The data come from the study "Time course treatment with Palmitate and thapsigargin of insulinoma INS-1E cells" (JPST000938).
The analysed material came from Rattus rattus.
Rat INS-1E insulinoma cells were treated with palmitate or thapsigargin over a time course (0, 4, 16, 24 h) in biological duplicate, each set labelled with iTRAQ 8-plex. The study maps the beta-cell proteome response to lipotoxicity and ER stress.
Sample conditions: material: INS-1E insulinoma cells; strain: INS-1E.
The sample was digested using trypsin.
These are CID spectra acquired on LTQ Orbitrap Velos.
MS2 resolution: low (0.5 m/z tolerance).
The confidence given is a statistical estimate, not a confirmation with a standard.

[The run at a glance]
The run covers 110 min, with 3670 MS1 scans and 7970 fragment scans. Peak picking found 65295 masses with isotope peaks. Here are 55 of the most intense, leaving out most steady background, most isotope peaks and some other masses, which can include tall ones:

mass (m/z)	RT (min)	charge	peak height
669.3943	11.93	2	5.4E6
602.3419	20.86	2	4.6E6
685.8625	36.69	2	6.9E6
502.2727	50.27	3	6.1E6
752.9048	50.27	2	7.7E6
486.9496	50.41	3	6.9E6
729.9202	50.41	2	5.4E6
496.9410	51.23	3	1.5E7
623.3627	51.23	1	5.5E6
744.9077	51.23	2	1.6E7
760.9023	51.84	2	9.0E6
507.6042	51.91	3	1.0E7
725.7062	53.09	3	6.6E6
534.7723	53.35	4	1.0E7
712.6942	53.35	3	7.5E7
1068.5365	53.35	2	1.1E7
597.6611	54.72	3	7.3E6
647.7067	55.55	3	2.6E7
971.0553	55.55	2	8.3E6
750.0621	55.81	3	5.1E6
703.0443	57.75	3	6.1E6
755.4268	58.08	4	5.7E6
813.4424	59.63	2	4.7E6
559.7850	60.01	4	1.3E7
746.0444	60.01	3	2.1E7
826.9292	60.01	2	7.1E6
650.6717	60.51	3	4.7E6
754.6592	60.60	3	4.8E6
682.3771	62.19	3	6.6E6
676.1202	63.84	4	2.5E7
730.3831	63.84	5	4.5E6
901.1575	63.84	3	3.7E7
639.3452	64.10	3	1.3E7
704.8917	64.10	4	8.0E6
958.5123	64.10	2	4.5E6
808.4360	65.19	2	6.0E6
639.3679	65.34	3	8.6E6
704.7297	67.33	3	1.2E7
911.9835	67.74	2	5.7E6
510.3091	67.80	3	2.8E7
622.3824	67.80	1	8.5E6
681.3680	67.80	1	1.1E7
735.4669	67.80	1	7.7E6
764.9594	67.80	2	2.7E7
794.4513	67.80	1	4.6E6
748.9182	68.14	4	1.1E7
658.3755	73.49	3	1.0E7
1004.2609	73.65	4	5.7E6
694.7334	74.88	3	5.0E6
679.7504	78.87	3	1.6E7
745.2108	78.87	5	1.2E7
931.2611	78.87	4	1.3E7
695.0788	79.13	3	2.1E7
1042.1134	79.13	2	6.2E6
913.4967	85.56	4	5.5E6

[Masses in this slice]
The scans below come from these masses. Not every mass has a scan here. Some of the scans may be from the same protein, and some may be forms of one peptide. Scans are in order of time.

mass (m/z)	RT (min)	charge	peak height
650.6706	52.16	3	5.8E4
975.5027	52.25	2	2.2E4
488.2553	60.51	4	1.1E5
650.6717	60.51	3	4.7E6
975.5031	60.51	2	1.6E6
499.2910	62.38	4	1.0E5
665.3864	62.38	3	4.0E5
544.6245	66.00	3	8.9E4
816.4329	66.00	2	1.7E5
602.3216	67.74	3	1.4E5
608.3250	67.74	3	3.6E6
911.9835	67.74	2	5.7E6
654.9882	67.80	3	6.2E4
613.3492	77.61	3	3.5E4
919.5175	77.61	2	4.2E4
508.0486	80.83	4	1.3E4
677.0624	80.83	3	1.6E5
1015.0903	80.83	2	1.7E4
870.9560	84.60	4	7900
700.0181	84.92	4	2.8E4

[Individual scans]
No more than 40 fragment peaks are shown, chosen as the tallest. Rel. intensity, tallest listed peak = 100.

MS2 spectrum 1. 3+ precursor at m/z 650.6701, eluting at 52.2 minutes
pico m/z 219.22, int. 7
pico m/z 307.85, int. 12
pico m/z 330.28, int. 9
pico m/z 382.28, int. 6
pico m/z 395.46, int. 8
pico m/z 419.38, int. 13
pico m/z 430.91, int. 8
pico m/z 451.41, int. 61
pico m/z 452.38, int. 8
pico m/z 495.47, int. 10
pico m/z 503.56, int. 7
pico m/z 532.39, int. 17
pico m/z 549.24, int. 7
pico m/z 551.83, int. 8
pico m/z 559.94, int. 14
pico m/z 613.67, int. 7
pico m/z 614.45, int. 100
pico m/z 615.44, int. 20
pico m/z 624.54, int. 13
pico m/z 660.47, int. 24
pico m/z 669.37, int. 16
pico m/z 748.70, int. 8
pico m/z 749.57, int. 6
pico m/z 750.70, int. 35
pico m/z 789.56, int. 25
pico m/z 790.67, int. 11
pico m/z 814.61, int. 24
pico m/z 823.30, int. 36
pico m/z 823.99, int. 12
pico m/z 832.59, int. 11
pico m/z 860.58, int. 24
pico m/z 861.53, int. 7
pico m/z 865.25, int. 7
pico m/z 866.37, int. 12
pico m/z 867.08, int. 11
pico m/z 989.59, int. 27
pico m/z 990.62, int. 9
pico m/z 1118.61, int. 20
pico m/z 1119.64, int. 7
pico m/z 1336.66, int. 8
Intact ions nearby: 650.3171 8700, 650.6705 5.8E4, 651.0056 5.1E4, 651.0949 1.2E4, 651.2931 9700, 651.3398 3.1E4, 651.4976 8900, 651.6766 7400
Peak labels: {"307.85": "y2++", "395.46": "b4++", "419.38": "b1", "430.91": "b5++", "451.41": "y1", "452.38": "y1 M+1", "495.47": "b6++", "532.39": "b2", "559.94": "b7++", "614.45": "y2", "615.44": "y2 M+1", "660.47": "b3", "750.70": "b9++", "789.56": "b4", "790.67": "b4 M+1", "814.61": "y3-H2O", "832.59": "y3", "860.58": "b5", "861.53": "b5 M+1", "989.59": "b6", "990.62": "b6 M+1", "1118.61": "b7", "1119.64": "b7 M+1", "1336.66": "b8"}
Leading candidate: [iTRAQ8plex]-NLQEAEEW[Dioxidation]YK[iTRAQ8plex] [90%]
Protein: Peripherin (Prph, P21807, Rattus norvegicus) (or a close relative)

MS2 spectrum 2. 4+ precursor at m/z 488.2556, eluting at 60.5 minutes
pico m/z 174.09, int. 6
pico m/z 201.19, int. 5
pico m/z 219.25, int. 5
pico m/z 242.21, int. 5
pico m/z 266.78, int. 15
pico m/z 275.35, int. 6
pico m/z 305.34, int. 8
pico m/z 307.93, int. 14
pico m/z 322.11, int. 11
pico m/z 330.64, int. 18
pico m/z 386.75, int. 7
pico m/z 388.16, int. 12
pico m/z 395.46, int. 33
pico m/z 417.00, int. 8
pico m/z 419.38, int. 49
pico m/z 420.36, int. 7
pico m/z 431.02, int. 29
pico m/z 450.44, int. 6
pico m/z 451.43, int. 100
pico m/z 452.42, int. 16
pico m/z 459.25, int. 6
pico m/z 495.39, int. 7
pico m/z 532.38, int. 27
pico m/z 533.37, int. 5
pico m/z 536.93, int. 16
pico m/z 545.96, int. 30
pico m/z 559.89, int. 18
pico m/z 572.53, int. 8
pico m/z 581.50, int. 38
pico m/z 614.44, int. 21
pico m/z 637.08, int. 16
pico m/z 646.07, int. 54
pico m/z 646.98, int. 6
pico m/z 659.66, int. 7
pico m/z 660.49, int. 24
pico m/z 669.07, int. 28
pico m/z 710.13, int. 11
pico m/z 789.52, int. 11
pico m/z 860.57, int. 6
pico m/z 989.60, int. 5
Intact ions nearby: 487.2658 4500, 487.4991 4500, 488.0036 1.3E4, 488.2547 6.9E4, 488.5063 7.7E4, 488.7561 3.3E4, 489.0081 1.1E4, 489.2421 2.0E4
The same neutral mass as scan 1, in a different charge state, but 8 min later. Recurring here: scan 1's b5, b5++, b6, b6++, b7++, y1, y2 and y2++.
Peak labels: {"266.78": "b2++", "307.93": "y2++", "395.46": "b4++", "417.00": "y3++", "419.38": "b1", "420.36": "b1 M+1", "431.02": "b5++", "451.43": "y1", "452.42": "y1 M+1", "495.39": "b6++", "532.38": "b2", "533.37": "b2 M+1", "536.93": "y5-H2O++", "545.96": "y5++", "559.89": "b7++", "572.53": "y6-H2O++", "581.50": "y6++", "614.44": "y2", "637.08": "y7-H2O++", "646.07": "y7++", "660.49": "b3", "669.07": "b8++", "710.13": "y8++", "789.52": "b4", "860.57": "b5", "989.60": "b6"}
Leading candidate: [iTRAQ8plex]-NLQEAEEW[Dioxidation]YK[iTRAQ8plex] [90%]
Protein: Peripherin (Prph, P21807, Rattus norvegicus) (or a close relative)

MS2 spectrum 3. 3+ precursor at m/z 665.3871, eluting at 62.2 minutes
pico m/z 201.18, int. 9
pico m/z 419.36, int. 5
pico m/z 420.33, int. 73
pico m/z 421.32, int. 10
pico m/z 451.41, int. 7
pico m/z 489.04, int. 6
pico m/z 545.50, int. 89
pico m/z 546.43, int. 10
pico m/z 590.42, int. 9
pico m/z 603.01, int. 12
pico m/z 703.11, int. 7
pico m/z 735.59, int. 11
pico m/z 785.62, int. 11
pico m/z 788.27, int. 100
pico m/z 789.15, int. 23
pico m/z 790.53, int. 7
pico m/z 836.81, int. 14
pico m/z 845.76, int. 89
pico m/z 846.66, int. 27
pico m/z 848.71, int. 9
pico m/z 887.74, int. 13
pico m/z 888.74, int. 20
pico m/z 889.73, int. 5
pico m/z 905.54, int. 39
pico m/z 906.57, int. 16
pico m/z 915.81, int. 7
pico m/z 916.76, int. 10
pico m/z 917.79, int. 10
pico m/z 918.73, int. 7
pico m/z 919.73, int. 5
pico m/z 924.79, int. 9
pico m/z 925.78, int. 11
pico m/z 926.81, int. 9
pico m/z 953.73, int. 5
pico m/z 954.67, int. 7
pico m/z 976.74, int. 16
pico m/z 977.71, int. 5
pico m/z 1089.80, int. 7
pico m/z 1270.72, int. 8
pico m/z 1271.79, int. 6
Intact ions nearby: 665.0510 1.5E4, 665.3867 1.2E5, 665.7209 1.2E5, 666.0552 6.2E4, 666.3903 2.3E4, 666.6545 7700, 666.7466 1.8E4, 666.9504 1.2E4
Peak labels: {"420.33": "b1", "421.32": "b1 M+1", "489.04": "y6++", "545.50": "y7++", "590.42": "b3", "603.01": "y8++", "703.11": "y10++", "735.59": "y3", "788.27": "y12++", "790.53": "b5", "848.71": "y4", "905.54": "b6", "906.57": "b6 M+1", "976.74": "y6", "977.71": "y6 M+1", "1089.80": "y7"}
Leading candidate: [iTRAQ8plex]-DGLAEDLGALK[iTRAQ8plex]QR [99%]
Protein: Peripherin (Prph, P21807, Rattus norvegicus)

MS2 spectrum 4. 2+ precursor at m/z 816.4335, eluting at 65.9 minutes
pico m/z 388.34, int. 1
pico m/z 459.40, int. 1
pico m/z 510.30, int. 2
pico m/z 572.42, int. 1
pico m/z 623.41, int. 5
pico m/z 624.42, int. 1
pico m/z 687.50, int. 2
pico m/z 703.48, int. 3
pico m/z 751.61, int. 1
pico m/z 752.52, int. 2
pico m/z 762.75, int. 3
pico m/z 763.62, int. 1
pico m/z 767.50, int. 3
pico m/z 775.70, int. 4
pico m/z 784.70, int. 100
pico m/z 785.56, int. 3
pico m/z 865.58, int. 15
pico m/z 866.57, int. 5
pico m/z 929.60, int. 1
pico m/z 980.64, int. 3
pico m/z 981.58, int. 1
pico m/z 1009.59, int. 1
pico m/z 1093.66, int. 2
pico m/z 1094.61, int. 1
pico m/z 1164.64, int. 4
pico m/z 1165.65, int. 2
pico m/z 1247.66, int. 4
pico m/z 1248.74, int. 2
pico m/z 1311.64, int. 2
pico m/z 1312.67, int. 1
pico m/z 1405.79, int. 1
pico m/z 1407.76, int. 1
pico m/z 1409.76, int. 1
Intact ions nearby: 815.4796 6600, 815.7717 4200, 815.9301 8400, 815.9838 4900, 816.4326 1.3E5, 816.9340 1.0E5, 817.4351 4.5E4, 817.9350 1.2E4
Peak labels: {"510.30": "y4", "623.41": "y5", "767.50": "b4", "865.58": "y7", "866.57": "y7 M+1", "980.64": "y8", "1009.59": "b6", "1093.66": "y9", "1094.61": "y9 M+1", "1164.64": "y10", "1165.65": "y10 M+1"}
Leading candidate: [iTRAQ8plex]-M[Dioxidation]ALDIEIATYR [90%]
Protein: Peripherin (Prph, P21807, Rattus norvegicus) (or a close relative)

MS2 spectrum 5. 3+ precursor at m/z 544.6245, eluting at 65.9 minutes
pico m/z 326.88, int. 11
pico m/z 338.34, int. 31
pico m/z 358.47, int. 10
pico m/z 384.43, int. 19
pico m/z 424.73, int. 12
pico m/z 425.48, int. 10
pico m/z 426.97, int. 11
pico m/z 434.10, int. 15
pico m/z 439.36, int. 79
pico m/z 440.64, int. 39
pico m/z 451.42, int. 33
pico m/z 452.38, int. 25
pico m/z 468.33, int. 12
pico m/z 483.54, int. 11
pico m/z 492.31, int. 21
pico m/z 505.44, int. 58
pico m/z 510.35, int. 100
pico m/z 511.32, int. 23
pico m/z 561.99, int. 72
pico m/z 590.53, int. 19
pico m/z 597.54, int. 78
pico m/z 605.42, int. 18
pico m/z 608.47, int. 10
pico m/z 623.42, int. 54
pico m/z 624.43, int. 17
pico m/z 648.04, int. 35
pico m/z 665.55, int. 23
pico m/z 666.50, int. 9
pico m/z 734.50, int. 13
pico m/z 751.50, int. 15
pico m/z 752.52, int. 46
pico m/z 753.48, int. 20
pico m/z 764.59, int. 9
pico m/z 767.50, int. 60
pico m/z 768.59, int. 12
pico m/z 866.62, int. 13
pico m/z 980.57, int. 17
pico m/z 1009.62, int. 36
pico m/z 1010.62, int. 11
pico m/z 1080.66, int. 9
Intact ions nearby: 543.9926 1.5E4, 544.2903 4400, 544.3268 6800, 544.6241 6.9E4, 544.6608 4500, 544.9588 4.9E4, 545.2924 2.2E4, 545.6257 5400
Same neutral mass as scan 4, in a different charge state and at about the same time. Recurring here: scan 4's b4, b6, y4, y5 and y8.
Peak labels: {"338.34": "y2", "384.43": "b4++", "439.36": "y3", "440.64": "b5++", "468.33": "b1", "492.31": "y4-H2O", "505.44": "b6++", "510.35": "y4", "511.32": "y4 M+1", "561.99": "b7++", "597.54": "b8++", "605.42": "y5-H2O", "623.42": "y5", "648.04": "b9++", "734.50": "y6-H2O", "752.52": "y6", "753.48": "y6 M+1", "767.50": "b4", "768.59": "b4 M+1", "980.57": "y8", "1009.62": "b6", "1010.62": "b6 M+1"}
Leading candidate: [iTRAQ8plex]-M[Dioxidation]ALDIEIATYR [90%]
Protein: Peripherin (Prph, P21807, Rattus norvegicus) (or a close relative)

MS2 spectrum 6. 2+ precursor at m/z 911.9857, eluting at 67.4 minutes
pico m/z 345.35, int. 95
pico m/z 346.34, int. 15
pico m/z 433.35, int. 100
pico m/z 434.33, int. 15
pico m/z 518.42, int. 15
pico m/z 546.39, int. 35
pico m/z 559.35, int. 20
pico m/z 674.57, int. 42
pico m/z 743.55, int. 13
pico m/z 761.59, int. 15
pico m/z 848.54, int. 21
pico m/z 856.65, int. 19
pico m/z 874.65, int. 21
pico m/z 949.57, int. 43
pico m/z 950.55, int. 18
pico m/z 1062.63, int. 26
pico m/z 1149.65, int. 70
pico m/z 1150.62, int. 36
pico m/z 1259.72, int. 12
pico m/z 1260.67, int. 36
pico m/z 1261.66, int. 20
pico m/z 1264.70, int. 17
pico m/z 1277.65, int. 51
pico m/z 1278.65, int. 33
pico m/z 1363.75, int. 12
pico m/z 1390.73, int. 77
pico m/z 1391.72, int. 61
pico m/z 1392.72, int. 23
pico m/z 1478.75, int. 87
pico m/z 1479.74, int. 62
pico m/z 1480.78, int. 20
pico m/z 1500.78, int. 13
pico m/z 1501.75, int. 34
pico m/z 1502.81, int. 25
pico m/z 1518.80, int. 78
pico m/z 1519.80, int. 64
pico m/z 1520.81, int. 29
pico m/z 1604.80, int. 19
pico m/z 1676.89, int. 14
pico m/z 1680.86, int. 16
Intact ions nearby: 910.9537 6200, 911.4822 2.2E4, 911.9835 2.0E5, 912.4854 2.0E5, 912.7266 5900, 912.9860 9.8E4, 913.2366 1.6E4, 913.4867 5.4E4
Peak labels: {"345.35": "y3", "433.35": "b1", "434.33": "b1 M+1", "518.42": "a2", "546.39": "b2", "559.35": "y5", "674.57": "b3", "743.55": "b4-H2O", "761.59": "b4", "848.54": "y7", "856.65": "b5-H2O", "874.65": "b5", "949.57": "y8", "950.55": "y8 M+1", "1062.63": "y9", "1149.65": "y10", "1150.62": "y10 M+1", "1259.72": "y11-H2O", "1264.70": "b8", "1277.65": "y11", "1278.65": "y11 M+1", "1363.75": "b9", "1390.73": "y12", "1391.72": "y12 M+1", "1478.75": "b10", "1479.74": "b10 M+1", "1518.80": "b11-NH3", "1519.80": "b11-NH3 M+1"}
Leading candidate: [iTRAQ8plex]-QIQSLTC[Carbamidomethyl]EVDGLR [99%]
Protein: Peripherin (Prph, P21807, Rattus norvegicus)

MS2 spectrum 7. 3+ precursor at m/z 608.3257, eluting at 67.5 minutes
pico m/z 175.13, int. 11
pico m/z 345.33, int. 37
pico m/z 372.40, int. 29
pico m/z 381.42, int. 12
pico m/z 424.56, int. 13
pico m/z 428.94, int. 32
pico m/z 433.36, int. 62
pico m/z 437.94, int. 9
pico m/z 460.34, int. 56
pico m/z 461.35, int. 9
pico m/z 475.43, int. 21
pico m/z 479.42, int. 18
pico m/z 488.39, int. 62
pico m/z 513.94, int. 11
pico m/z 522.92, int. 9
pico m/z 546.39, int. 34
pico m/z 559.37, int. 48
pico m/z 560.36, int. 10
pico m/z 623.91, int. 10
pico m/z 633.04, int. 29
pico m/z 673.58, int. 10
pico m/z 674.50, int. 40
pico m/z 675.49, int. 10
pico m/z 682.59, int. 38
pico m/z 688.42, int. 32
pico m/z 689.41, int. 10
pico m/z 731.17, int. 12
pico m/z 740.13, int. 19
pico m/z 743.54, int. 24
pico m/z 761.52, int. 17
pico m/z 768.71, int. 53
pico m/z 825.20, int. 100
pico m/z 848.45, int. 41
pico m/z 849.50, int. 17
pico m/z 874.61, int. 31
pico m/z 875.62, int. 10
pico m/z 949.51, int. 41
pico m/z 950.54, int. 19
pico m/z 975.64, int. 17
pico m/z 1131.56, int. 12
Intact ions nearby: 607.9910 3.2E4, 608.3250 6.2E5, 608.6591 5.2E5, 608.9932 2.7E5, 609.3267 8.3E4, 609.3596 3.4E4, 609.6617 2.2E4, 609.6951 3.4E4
Same neutral mass as scan 6, at another charge and at about the same time. Shared peaks include scan 6's b2, b3, b4, b5, y3, y5, y7 and y8.
Peak labels: {"175.13": "y1", "345.33": "y3", "381.42": "b4++", "433.36": "b1", "437.94": "b5++", "460.34": "y4", "461.35": "y4 M+1", "475.43": "y8++", "479.42": "b6-H2O++", "488.39": "b6++", "522.92": "y9-H2O++", "546.39": "b2", "559.37": "y5", "560.36": "y5 M+1", "623.91": "b8-H2O++", "633.04": "b8++", "673.58": "b9-H2O++", "674.50": "b3", "675.49": "b3 M+1", "682.59": "b9++", "688.42": "y6", "689.41": "y6 M+1", "731.17": "b10-H2O++", "740.13": "b10++", "743.54": "b4-H2O", "761.52": "b4", "768.71": "b11++", "825.20": "b12++", "848.45": "y7", "849.50": "y7 M+1", "874.61": "b5", "875.62": "b5 M+1", "949.51": "y8", "950.54": "y8 M+1", "975.64": "b6", "1131.56": "y10-H2O"}
Leading candidate: [iTRAQ8plex]-QIQSLTC[Carbamidomethyl]EVDGLR [99%]
Protein: Peripherin (Prph, P21807, Rattus norvegicus)

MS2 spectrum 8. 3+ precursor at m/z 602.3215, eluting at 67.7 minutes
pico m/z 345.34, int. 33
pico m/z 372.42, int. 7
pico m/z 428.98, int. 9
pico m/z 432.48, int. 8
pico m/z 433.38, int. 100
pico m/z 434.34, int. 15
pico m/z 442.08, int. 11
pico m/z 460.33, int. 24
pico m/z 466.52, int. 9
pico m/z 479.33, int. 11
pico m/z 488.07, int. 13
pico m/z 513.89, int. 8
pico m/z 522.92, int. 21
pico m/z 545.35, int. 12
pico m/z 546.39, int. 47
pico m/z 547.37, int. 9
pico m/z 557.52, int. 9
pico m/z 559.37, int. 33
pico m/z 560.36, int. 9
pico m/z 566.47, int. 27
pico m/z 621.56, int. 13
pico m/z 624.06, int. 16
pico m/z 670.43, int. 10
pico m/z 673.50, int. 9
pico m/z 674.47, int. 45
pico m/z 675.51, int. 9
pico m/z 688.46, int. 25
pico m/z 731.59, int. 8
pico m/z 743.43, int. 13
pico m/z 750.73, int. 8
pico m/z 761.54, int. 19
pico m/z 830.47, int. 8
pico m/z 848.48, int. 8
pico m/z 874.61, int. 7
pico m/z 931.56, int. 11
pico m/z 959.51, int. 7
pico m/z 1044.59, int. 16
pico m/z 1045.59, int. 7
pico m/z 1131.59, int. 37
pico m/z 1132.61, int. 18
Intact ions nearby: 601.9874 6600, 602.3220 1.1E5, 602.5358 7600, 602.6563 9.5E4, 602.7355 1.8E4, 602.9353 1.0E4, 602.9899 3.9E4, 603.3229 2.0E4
Relative to scan 7, the neutral mass is about 18.01 Da lighter. The peaks in common include that scan's b3, b4, b5, y3, y4, y5, y6 and y7. Shifted by that mass, divided by the ion's charge: that scan's b6++ to 479.33, b8++ to 624.06, b9++ to 673.50, y8 to 931.56, y8++ to 466.52.
Peak labels: {"345.34": "y3", "433.38": "b1", "434.34": "b1 M+1", "460.33": "y4", "466.52": "y8++", "479.33": "b6++", "513.89": "y9-H2O++", "522.92": "y9++", "546.39": "b2", "547.37": "b2 M+1", "557.52": "y10-H2O++", "559.37": "y5", "560.36": "y5 M+1", "566.47": "y10++", "621.56": "y11-H2O++", "624.06": "b8++", "670.43": "y6-H2O", "673.50": "b9++", "674.47": "b3", "675.51": "b3 M+1", "688.46": "y6", "743.43": "b4-H2O", "750.73": "b11-H2O++", "761.54": "b4", "830.47": "y7-H2O", "848.48": "y7", "874.61": "b5", "931.56": "y8", "1044.59": "y9", "1045.59": "y9 M+1", "1131.59": "y10", "1132.61": "y10 M+1"}
Leading candidate: [iTRAQ8plex]-QIQSLT[Dehydrated]C[Carbamidomethyl]EVDGLR [75%]; or [iTRAQ8plex]-QIQS[Dehydrated]LTC[Carbamidomethyl]EVDGLR [15%]
Positional isomers that this scan does not fully resolve.
Protein: Peripherin (Prph, P21807, Rattus norvegicus)

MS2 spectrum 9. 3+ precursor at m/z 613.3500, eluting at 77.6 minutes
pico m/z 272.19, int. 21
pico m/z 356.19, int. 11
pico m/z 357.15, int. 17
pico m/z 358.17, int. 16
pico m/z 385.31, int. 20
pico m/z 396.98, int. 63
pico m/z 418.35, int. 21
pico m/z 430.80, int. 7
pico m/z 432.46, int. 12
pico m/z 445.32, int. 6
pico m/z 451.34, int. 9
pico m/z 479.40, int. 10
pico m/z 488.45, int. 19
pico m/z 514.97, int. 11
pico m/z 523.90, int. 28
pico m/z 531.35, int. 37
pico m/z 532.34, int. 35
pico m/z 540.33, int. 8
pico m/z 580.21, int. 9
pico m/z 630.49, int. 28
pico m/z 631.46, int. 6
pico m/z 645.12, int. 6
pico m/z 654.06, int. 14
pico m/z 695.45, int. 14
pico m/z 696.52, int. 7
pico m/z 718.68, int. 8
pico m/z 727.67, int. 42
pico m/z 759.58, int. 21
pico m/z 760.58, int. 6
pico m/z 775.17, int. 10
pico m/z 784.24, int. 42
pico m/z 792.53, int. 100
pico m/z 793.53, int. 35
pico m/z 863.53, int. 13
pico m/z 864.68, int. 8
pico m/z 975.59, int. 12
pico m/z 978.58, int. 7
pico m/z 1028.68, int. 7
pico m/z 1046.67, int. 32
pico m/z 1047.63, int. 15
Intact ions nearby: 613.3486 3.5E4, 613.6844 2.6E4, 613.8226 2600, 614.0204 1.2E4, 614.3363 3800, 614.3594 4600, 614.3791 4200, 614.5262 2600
Peak labels: {"272.19": "y2", "385.31": "y3", "396.98": "y6++", "418.35": "b1", "430.80": "b5++", "432.46": "y7++", "479.40": "b6-H2O++", "488.45": "b6++", "514.97": "b7-H2O++", "523.90": "b7++", "531.35": "b2", "532.34": "y4", "540.33": "y9++", "630.49": "b3", "631.46": "b3 M+1", "645.12": "b9-H2O++", "654.06": "b9++", "695.45": "y5", "696.52": "y5 M+1", "718.68": "b10-H2O++", "727.67": "b10++", "759.58": "b4", "760.58": "b4 M+1", "775.17": "b11-H2O++", "784.24": "b11++", "792.53": "y6", "793.53": "y6 M+1", "863.53": "y7", "864.68": "y7 M+1", "975.59": "b6", "978.58": "y8", "1028.68": "b7-H2O", "1046.67": "b7", "1047.63": "b7 M+1"}
Leading candidate: [iTRAQ8plex]-IIVETDAPYFLPR [99%]
Protein: Similar to TatD DNase domain containing 2 (Tatdn2, A6IBT8, Rattus norvegicus)

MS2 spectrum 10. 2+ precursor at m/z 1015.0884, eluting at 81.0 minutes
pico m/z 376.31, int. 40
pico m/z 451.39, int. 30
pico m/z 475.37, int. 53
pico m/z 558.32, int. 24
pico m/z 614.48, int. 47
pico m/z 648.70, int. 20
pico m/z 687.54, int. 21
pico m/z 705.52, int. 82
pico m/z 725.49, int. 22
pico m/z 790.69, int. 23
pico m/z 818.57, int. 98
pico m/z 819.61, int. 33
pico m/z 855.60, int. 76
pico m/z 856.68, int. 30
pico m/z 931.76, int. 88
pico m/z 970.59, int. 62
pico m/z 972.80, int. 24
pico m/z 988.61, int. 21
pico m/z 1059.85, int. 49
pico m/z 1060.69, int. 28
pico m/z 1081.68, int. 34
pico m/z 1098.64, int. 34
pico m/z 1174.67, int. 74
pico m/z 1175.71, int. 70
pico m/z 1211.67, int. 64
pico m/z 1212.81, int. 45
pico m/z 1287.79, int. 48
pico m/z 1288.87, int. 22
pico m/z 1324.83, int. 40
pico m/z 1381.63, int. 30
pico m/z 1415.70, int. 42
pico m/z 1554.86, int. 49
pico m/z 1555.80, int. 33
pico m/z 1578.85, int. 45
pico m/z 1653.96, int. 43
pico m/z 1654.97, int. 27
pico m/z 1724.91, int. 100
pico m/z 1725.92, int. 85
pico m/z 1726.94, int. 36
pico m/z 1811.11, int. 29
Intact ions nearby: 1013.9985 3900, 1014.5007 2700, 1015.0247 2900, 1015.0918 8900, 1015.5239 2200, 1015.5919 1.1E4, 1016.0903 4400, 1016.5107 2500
Peak labels: {"376.31": "b1", "451.39": "y1", "475.37": "b2", "558.32": "b3-H2O", "614.48": "y2", "687.54": "b4-H2O", "705.52": "b4", "725.49": "y3-NH3", "790.69": "a5", "818.57": "b5", "819.61": "b5 M+1", "855.60": "y4", "856.68": "y4 M+1", "931.76": "b6", "970.59": "y5", "1098.64": "y6", "1174.67": "b8", "1211.67": "y7", "1212.81": "y7 M+1", "1287.79": "b9", "1288.87": "b9 M+1", "1324.83": "y8", "1415.70": "b10", "1554.86": "y10", "1555.80": "y10 M+1", "1578.85": "b11", "1653.96": "y11", "1654.97": "y11 M+1"}
Leading candidate: [iTRAQ8plex]-AVTEILQDIQYK[iTRAQ8plex] [99%]
Protein: Carbonic anhydrase-related protein (Ca8, Q5PPN4, Rattus norvegicus)

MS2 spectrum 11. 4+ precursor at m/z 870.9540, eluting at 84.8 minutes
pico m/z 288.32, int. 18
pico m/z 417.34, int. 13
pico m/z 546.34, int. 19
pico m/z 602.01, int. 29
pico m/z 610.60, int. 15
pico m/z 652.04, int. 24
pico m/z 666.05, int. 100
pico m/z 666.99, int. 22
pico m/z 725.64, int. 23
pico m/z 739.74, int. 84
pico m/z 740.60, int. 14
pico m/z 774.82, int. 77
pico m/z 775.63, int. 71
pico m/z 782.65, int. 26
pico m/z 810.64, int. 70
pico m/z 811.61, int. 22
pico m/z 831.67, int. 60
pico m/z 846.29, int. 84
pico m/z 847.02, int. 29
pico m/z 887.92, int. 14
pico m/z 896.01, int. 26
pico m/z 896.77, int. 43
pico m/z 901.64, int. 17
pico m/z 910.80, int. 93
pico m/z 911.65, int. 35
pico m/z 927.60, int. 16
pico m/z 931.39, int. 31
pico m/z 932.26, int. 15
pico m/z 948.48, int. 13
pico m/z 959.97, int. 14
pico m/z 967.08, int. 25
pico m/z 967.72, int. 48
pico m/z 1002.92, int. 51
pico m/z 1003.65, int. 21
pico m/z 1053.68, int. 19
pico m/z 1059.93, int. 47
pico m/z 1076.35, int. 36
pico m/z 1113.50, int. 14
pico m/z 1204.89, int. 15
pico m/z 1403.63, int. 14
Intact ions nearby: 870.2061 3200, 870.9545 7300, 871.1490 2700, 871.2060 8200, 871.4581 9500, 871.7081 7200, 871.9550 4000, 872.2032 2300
Peak labels: {"288.32": "y2", "417.34": "y3", "546.34": "y4 or b2", "602.01": "b7++", "666.05": "b8++", "739.74": "b9++", "774.82": "b10++", "810.64": "y15++", "831.67": "b11++ or b4", "846.29": "y16++", "896.01": "b12++", "901.64": "y17-H2O++", "910.80": "y17++", "931.39": "b13++", "959.97": "b14++", "967.08": "y18++", "1002.92": "y19++", "1076.35": "y20++", "1204.89": "y22++", "1403.63": "b23++"}
Leading candidate: [iTRAQ8plex]-QLRELEEQFALEAGGYQAGAARLEEELR [99%]
Protein: Peripherin (Prph, P21807, Rattus norvegicus)

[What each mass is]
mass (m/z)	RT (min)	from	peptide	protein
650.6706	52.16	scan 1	[iTRAQ8plex]-NLQEAEEW[Dioxidation]YK[iTRAQ8plex]	Prph (or a close relative)
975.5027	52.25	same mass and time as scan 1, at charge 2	[iTRAQ8plex]-NLQEAEEW[Dioxidation]YK[iTRAQ8plex]	Prph (or a close relative)
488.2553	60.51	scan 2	[iTRAQ8plex]-NLQEAEEW[Dioxidation]YK[iTRAQ8plex]	Prph (or a close relative)
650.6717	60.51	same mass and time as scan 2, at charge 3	[iTRAQ8plex]-NLQEAEEW[Dioxidation]YK[iTRAQ8plex]	Prph (or a close relative)
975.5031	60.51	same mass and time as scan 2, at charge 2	[iTRAQ8plex]-NLQEAEEW[Dioxidation]YK[iTRAQ8plex]	Prph (or a close relative)
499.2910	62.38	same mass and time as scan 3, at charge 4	[iTRAQ8plex]-DGLAEDLGALK[iTRAQ8plex]QR	Prph
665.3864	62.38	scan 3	[iTRAQ8plex]-DGLAEDLGALK[iTRAQ8plex]QR	Prph
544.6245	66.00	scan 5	[iTRAQ8plex]-M[Dioxidation]ALDIEIATYR	Prph (or a close relative)
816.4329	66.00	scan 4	[iTRAQ8plex]-M[Dioxidation]ALDIEIATYR	Prph (or a close relative)
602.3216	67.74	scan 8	[iTRAQ8plex]-QIQSLT[Dehydrated]C[Carbamidomethyl]EVDGLR (site uncertain)	Prph
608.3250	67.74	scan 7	[iTRAQ8plex]-QIQSLTC[Carbamidomethyl]EVDGLR	Prph
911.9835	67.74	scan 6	[iTRAQ8plex]-QIQSLTC[Carbamidomethyl]EVDGLR	Prph
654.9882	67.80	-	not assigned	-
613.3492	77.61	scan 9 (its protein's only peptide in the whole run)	[iTRAQ8plex]-IIVETDAPYFLPR	Tatdn2 (rests on one peptide)
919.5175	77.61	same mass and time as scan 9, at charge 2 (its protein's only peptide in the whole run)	[iTRAQ8plex]-IIVETDAPYFLPR	Tatdn2 (rests on one peptide)
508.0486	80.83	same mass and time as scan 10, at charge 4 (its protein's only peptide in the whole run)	[iTRAQ8plex]-AVTEILQDIQYK[iTRAQ8plex]	Ca8 (rests on one peptide)
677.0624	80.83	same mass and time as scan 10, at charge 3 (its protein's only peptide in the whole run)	[iTRAQ8plex]-AVTEILQDIQYK[iTRAQ8plex]	Ca8 (rests on one peptide)
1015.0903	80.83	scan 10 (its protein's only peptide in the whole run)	[iTRAQ8plex]-AVTEILQDIQYK[iTRAQ8plex]	Ca8 (rests on one peptide)
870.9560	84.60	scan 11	[iTRAQ8plex]-QLRELEEQFALEAGGYQAGAARLEEELR	Prph
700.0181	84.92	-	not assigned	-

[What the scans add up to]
- Scans 1, 2, 3, 4, 5, 6, 7, 8 and 11: 5 peptides of Peripherin (Prph, P21807, Rattus norvegicus). These scans cover residues 167-179, 276-285, 315-327, 336-363 and 384-394 of its 468 residues. 2 of the peptides could also come from a close relative.